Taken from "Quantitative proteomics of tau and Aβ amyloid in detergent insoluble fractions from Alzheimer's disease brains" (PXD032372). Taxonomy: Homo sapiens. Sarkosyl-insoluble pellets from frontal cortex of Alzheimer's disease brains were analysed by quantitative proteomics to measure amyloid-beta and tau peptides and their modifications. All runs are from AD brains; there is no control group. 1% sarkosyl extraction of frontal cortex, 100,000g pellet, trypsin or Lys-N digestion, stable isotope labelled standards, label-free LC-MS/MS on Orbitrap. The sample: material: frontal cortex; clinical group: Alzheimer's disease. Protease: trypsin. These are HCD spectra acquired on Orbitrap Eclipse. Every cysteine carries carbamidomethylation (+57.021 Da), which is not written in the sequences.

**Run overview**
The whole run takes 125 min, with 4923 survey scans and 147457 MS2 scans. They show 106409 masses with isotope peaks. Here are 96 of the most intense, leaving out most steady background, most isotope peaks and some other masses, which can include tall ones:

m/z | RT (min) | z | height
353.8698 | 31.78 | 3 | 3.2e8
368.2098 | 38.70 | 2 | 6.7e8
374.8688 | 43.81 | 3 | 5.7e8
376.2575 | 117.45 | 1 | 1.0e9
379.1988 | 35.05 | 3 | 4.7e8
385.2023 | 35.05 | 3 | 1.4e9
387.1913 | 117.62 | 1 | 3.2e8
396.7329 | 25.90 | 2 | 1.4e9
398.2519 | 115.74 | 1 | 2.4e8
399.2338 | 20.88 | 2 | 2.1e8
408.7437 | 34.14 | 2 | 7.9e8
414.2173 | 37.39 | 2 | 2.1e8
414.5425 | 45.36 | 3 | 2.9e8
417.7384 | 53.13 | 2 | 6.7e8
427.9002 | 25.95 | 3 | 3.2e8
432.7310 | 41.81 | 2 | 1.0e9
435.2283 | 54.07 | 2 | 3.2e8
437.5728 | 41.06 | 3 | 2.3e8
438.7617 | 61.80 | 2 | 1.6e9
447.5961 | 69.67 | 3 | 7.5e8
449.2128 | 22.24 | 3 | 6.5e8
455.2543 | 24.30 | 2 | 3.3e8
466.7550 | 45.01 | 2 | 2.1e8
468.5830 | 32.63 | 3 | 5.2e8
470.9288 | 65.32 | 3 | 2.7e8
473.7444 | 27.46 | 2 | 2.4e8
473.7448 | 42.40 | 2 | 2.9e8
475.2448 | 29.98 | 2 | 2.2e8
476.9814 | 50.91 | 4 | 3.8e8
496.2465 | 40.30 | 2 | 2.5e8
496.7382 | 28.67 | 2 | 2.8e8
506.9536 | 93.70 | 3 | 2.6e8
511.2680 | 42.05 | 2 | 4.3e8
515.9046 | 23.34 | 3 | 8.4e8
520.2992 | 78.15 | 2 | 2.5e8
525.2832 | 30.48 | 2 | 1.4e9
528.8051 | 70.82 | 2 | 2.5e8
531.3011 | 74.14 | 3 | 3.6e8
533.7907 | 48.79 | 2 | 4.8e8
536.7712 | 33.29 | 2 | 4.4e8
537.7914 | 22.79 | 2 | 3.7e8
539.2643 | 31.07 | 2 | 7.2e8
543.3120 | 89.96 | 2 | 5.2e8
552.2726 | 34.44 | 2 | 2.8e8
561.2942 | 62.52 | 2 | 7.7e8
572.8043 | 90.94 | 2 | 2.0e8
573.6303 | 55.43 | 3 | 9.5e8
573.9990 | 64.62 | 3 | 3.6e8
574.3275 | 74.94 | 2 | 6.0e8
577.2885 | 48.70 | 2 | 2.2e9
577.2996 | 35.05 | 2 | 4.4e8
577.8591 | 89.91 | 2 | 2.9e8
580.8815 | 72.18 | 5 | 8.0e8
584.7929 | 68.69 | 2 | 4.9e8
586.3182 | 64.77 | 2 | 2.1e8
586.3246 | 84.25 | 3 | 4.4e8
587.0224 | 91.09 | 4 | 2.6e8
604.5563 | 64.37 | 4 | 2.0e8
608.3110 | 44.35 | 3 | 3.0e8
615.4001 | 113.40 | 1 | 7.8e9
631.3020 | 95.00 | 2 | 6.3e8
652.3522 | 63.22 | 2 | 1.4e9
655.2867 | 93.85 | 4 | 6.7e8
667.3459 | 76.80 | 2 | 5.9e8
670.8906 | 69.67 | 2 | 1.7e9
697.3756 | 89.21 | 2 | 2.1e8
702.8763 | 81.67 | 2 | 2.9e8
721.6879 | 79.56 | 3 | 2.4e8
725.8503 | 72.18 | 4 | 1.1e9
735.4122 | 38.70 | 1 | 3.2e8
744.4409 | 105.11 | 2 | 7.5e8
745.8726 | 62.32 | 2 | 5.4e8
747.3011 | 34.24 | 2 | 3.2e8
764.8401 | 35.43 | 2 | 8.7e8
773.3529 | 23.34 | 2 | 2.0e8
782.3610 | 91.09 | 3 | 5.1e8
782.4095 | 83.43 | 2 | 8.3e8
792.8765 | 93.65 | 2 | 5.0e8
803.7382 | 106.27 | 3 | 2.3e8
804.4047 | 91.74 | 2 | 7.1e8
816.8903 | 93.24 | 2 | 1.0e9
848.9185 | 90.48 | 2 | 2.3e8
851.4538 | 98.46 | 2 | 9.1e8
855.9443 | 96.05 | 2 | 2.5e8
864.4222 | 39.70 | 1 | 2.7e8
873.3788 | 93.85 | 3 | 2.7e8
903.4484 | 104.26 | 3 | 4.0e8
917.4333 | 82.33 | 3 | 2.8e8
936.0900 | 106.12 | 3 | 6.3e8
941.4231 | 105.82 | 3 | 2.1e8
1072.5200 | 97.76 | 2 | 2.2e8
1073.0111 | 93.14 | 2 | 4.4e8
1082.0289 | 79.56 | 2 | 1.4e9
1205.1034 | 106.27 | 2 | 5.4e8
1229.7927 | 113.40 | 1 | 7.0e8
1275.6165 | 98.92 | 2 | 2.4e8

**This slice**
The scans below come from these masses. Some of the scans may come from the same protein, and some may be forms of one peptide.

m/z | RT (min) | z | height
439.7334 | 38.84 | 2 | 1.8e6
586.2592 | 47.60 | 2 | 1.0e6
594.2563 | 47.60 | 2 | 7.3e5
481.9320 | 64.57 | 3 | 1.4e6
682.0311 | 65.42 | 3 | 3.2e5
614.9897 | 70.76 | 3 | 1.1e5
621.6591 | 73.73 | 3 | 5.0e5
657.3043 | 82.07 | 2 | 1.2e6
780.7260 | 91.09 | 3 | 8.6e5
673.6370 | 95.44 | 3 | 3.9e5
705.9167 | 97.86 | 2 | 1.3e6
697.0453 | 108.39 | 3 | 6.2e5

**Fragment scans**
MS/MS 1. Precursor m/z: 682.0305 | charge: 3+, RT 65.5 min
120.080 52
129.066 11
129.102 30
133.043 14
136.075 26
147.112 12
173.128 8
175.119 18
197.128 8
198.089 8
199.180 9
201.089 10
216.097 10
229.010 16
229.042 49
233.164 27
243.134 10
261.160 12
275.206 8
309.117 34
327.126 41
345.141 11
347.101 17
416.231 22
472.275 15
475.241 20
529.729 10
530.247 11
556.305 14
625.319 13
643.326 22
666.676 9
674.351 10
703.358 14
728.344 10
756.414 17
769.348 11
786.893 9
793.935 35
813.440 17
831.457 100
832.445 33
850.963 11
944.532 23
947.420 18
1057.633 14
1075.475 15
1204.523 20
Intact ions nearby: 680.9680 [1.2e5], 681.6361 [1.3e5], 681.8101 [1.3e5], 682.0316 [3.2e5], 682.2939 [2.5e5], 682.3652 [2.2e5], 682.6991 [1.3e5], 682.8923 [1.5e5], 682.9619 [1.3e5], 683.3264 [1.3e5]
Fragment annotation: y1 147.112 | y2 275.206 | y7 831.457 | y7 2+ 416.231 | y8 944.532 | y9 1057.633 | y14 2+ 793.935 | b3 345.141 | y1-H2O 129.102 | y7-H2O 813.440 | b3-H2O 327.126
Peptide call: ESQISAEIELLPTN[Deamidated]DKKK (favoured)
Source protein: AP-2 complex subunit mu (AP2M1, Q96CW1), if the peptide is right

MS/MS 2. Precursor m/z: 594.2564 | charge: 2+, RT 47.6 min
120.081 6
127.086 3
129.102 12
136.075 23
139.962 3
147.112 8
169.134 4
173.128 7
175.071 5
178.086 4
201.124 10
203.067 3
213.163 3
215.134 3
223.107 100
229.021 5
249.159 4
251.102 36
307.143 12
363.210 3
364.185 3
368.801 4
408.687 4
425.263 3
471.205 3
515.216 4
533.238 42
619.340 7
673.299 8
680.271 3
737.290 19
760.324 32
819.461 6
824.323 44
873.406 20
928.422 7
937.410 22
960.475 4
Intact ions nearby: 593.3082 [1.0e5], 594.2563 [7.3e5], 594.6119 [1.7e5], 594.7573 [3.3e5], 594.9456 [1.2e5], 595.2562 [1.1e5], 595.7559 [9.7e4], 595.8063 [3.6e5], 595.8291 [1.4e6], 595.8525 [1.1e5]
Fragment annotation: y1 147.112 | y2 307.143 | y4 533.238 | y5 680.271 | y6 737.290 | y7 824.323 | y8 937.410 | b2 251.102 | b3 364.185 | y1-H2O 129.102 | y6-CH4SO 673.299 | y7-CH4SO 760.324 | y8-CH4SO 873.406 | a2 223.107 | int LS-CO 173.128 | int LS 201.124 | imm. Y 136.075
Peptide call: SYLSGM[Oxidation]PECK (secure)
Source protein: AP-2 complex subunit mu (AP2M1, Q96CW1)

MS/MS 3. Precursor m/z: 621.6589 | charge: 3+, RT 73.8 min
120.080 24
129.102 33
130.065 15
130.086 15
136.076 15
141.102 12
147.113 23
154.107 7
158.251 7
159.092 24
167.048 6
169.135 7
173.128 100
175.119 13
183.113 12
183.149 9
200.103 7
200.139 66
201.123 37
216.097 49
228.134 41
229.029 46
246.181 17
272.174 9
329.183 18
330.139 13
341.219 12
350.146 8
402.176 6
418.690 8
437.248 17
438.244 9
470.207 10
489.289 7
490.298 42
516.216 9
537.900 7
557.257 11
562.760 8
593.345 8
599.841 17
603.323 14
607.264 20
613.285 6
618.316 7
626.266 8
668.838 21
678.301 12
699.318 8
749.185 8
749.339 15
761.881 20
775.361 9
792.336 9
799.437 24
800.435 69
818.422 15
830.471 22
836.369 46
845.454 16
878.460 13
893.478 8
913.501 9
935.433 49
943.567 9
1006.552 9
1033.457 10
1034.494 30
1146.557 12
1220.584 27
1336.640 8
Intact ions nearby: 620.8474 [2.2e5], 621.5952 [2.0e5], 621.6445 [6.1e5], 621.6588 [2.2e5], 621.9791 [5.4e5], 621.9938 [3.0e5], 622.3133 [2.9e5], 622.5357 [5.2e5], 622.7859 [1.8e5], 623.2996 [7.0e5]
Fragment annotation: y1 147.113 | y2 246.181 | y4 490.298 | y8 878.460 | y9 1006.552 | y11 2+ 618.316 | y12 2+ 668.838 | y13 2+ 761.881 | y14 2+ 818.422 | b2 228.134 | b3 341.219 | y1-H2O 129.102 | y1-NH3 130.086 | a2 200.139 | int WTN 402.176 | imm. F 120.080 | imm. W 159.092
Peptide call: NLIWTNDKTTADPFVK (secure)
Source protein: Synaptotagmin-12 (SYT12, Q8IV01)

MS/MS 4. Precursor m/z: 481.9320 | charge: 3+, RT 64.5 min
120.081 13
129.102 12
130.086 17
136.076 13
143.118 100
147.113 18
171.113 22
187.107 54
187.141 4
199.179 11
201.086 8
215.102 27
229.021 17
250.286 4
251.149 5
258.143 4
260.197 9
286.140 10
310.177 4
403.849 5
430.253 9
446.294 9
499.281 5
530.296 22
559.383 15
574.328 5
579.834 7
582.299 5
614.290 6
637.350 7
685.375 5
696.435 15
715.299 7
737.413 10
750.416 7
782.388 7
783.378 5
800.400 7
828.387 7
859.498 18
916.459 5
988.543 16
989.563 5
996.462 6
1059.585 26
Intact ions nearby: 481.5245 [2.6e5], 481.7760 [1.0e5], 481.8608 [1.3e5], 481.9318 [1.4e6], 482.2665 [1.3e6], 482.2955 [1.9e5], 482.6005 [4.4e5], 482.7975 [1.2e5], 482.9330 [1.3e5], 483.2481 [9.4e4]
Fragment annotation: y1 147.113 | y2 260.197 | y4 446.294 | y5 559.383 | y6 696.435 | y7 859.498 | y7 2+ 430.253 | y8 988.543 | y9 1059.585 | y9 2+ 530.296 | y10 2+ 579.834 | y11 2+ 637.350 | b2 171.113 | b3 286.140 | y1-H2O 129.102 | y1-NH3 130.086 | a2 143.118 | a3 258.143 | int SV 187.107 | int AE 201.086 | int VD 215.102 | int HL 251.149 | imm. Y 136.076
Peptide call: AVDVAEYHLSVIK (secure)
Source protein: Synaptotagmin-12 (SYT12, Q8IV01)

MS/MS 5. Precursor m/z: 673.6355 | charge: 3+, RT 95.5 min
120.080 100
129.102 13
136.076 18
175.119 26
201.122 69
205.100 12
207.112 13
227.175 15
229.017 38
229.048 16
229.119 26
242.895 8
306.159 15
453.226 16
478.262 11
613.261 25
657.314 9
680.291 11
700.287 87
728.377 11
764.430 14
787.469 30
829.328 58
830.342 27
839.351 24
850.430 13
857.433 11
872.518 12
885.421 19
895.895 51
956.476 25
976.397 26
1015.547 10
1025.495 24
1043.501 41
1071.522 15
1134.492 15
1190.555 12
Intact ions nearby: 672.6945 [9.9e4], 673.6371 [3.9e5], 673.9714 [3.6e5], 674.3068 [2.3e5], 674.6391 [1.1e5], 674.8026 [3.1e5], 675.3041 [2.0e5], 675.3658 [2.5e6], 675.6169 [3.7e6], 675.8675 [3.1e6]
Fragment annotation: y1 175.119 | y2 306.159 | y3 453.226 | y4 613.261 | y5 700.287 | y6 829.328 | y7 976.397 | y13 2+ 839.351 | y14 2+ 895.895 | b2 229.119 | b7 885.421 | b8 956.476 | b9 1043.501 | b10 1190.555 | y13-H2O 2+ 830.342 | b9-H2O 1025.495 | a2 201.122 | a7 857.433 | int LL 227.175 | imm. F 120.080
Peptide call: DLLEREEASFESCFMR (secure)
Source protein: Synaptotagmin-12 (SYT12, Q8IV01)

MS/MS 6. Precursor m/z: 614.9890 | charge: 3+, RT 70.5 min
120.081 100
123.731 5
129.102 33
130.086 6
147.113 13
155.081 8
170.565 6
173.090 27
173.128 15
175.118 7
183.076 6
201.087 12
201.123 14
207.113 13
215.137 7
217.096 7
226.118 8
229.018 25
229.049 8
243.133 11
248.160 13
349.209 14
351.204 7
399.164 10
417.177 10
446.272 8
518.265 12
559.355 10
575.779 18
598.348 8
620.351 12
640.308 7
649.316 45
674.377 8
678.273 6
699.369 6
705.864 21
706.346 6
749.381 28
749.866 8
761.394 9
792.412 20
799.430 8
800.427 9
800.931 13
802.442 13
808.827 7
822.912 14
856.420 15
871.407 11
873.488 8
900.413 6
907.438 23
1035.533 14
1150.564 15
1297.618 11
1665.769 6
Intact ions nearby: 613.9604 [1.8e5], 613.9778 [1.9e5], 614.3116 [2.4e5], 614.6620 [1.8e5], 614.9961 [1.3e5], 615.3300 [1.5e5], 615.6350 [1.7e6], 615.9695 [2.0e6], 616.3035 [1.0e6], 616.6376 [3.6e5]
Fragment annotation: none
Peptide call: unassigned
Several fragments fit a peptide of similar m/z: EAFSLFDKDGDGTITTK, charge 3, m/z 615.63; its peaks: y1 147.113 | b2 201.087 | y2 248.160 | y3 349.209 | y8 792.412 | y9 907.438 | y10 1035.533 | y11 1150.564

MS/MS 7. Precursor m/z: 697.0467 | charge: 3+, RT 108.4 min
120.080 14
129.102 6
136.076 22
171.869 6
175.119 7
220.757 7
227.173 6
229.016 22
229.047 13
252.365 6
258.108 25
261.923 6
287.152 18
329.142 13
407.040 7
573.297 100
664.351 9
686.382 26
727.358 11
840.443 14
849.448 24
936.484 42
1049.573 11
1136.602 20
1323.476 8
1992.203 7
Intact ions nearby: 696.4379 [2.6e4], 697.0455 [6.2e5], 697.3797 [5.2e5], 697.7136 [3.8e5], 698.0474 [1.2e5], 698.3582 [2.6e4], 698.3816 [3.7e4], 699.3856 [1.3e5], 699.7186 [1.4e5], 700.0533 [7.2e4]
Fragment annotation: y1 175.119 | y5 573.297 | y5 2+ 287.152 | y6 686.382 | y7 849.448 | y8 936.484 | y9 1049.573 | y10 1136.602 | b3 258.108 | b4 329.142 | b8 727.358 | b9 840.443 | int IL 227.173 | imm. Y 136.076
Peptide call: AADAVGEILLSLSYLPTAER (probable)
Source protein: Synaptotagmin-12 (SYT12, Q8IV01)

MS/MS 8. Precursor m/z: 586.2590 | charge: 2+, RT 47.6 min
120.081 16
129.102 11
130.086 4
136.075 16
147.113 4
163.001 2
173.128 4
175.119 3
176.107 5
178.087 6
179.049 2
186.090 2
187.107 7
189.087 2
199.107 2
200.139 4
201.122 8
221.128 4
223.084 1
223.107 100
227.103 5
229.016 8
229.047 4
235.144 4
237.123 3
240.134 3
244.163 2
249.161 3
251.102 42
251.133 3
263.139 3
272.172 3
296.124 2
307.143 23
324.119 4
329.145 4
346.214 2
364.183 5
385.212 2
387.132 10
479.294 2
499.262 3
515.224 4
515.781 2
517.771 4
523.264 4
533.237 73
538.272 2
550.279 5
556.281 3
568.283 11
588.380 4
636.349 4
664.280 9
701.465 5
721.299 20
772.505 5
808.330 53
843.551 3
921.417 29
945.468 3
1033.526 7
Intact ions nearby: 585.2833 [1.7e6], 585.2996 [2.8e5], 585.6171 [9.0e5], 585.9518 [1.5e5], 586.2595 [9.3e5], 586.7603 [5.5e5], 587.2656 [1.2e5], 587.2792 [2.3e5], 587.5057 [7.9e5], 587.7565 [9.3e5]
Compared with scan 2, this peptide measures about 15.99 Da lighter. Recurring here: that scan's b2, b3, y1, y2 and y4. Shifted by that mass: scan 2's y5 to 664.280, y6 to 721.299, y7 to 808.330, y8 to 921.417.
Fragment annotation: y1 147.113 | y2 307.143 | y4 533.237 | y5 664.280 | y6 721.299 | y7 808.330 | y8 921.417 | b2 251.102 | b3 364.183 | y1-H2O 129.102 | y1-NH3 130.086 | y4-H2O 515.224 | a2 223.107 | int LS-CO 173.128 | int PE-CO 199.107 | int LS 201.122 | int PE 227.103 | int PEC 387.132 | imm. Y 136.075
Peptide call: SYLSGMPECK (secure)
Source protein: AP-2 complex subunit mu (AP2M1, Q96CW1)

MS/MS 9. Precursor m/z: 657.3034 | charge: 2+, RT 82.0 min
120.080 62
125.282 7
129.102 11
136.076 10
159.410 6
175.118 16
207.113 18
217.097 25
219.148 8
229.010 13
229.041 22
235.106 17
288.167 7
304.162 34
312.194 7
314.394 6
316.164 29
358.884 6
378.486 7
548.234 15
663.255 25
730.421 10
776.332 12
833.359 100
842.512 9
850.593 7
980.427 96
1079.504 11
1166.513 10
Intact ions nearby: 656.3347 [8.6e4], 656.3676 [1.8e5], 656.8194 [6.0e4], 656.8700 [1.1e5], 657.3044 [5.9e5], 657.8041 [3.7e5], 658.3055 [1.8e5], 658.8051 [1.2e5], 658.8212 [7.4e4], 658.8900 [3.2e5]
Fragment annotation: y1 175.118 | y2 304.162 | y4 548.234 | y5 663.255 | y6 776.332 | y7 833.359 | y8 980.427 | y9 1079.504 | y10 1166.513 | b2 235.106 | b2-H2O 217.097 | b3-H2O 316.164 | a2 207.113 | imm. F 120.080
Peptide call: FSVFGIDEDER (secure)
Source protein: Synaptotagmin-12 (SYT12, Q8IV01)

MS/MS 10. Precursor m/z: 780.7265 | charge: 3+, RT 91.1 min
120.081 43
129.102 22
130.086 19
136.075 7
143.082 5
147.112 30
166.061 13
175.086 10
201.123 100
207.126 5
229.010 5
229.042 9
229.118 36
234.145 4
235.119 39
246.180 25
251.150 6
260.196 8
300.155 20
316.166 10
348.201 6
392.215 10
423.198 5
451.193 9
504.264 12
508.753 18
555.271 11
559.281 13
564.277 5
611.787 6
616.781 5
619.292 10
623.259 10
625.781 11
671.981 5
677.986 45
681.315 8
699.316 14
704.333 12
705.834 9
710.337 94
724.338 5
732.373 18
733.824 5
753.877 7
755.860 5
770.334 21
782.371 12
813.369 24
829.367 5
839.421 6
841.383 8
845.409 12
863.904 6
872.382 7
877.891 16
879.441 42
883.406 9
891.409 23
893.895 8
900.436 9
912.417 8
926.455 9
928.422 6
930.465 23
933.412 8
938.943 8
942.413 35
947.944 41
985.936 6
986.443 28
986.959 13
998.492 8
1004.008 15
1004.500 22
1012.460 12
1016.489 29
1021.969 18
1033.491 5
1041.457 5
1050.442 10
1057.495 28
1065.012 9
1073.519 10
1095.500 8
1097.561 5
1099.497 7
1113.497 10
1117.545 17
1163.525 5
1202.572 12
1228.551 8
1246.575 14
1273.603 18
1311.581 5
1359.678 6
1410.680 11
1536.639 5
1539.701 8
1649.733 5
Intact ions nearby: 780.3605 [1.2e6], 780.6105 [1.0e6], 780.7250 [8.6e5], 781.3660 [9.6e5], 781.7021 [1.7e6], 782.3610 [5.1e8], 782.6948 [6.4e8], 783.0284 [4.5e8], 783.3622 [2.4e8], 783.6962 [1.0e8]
Fragment annotation: y1 147.112 | y2 260.196 | y15 2+ 845.409 | y17 2+ 930.465 | y18 2+ 1004.008 | y1-H2O 129.102 | y1-NH3 130.086 | b3-H2O 316.166 | imm. F 120.081
Peptide call: FSVFGIDEDERNVSTGVVELK (probable)
Source protein: Synaptotagmin-12 (SYT12, Q8IV01)

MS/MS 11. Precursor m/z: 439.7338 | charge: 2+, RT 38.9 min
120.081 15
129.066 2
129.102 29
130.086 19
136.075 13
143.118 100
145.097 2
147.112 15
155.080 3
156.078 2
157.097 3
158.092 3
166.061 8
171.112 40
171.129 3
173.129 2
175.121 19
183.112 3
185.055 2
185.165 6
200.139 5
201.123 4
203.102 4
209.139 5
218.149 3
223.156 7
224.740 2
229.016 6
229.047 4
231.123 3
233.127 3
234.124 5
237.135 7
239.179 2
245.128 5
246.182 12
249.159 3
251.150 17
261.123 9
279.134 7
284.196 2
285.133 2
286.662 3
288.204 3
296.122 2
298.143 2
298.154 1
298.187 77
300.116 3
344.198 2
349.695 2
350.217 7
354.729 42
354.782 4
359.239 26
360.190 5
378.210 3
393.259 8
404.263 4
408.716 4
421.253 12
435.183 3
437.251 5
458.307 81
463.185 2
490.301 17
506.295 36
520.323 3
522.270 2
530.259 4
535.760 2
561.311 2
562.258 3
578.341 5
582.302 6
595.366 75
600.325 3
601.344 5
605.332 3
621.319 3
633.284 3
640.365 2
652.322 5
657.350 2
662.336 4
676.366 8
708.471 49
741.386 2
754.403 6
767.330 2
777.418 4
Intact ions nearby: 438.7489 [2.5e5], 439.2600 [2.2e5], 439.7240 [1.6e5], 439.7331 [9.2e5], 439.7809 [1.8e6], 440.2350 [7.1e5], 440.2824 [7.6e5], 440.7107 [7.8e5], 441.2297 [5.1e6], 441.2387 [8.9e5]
Relative to scan 3, this peptide measures about 984.50 Da lighter. The peaks in common include scan 3's y1, y2 and y4.
Fragment annotation: y1 147.112 | y2 246.182 | y4 490.301 | y5 605.332 | y6 676.366 | y7 777.418 | b2 203.102 | b6 633.284 | y1-H2O 129.102 | y1-NH3 130.086 | imm. F 120.081
Peptide call: TTADPFVK (probable)
Source protein: Synaptotagmin-12 (SYT12, Q8IV01)
Further peaks fit a co-eluting peptide: AVLHVALR, charge 2, m/z 439.78; its peaks: b2 171.112 | b3 284.196 | y2 288.204 | y3 359.239 | b4 421.253 | y4 458.307 | b5 520.323 | y5 595.366

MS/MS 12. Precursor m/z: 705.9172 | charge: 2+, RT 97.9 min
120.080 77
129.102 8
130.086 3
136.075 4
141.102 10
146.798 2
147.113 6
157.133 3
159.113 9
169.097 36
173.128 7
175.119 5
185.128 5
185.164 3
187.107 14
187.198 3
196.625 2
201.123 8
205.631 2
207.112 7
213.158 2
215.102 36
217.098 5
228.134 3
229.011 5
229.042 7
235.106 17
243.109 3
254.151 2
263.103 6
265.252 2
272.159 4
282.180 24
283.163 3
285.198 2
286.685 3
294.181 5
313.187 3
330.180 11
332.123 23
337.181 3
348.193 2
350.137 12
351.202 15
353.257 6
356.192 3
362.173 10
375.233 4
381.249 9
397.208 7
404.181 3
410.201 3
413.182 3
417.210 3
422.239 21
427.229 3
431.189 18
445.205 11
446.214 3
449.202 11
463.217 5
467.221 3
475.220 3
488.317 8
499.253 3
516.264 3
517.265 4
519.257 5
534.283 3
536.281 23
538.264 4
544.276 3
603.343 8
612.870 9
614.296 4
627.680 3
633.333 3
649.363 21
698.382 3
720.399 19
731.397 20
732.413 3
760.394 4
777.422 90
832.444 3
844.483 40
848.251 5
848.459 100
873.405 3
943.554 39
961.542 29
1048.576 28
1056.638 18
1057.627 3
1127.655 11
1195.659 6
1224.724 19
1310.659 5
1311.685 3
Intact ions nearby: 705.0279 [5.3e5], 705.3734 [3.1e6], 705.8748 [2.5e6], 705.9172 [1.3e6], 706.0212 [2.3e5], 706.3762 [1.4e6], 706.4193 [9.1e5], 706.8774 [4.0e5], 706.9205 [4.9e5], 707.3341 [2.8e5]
Fragment annotation: y1 175.119 | y3 375.233 | y4 488.317 | y5 603.343 | y6 731.397 | y7 844.483 | y8 943.554 | y9 1056.638 | y11 1224.724 | y11 2+ 612.870 | b2 187.107 | b2-H2O 169.097 | b4-H2O 337.181 | a2 159.113 | int PAI 282.180 | int VPAI 381.249
Peptide call: SVPAIVLQDLSLR (secure)
Source protein: Synaptotagmin-12 (SYT12, Q8IV01)

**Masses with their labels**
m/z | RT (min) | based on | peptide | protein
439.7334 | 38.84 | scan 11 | TTADPFVK | SYT12
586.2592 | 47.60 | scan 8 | SYLSGMPECK | AP2M1
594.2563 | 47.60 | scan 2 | SYLSGM[Oxidation]PECK | AP2M1
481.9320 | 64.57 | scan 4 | AVDVAEYHLSVIK | SYT12
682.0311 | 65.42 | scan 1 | ESQISAEIELLPTN[Deamidated]DKKK (uncertain) | AP2M1, if the peptide is right
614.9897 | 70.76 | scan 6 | unknown | -
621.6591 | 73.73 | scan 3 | NLIWTNDKTTADPFVK | SYT12
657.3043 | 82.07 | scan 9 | FSVFGIDEDER | SYT12
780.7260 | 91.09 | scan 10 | FSVFGIDEDERNVSTGVVELK | SYT12
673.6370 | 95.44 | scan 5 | DLLEREEASFESCFMR | SYT12
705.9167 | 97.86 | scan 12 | SVPAIVLQDLSLR | SYT12
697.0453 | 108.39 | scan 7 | AADAVGEILLSLSYLPTAER | SYT12

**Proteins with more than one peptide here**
- Scans 3, 4, 5, 7, 9, 10, 11 and 12: 8 peptides of Synaptotagmin-12 (SYT12, Q8IV01). These scans cover residues 2-14, 178-193, 237-257, 280-299, 309-324 and 357-369 of its 421 residues.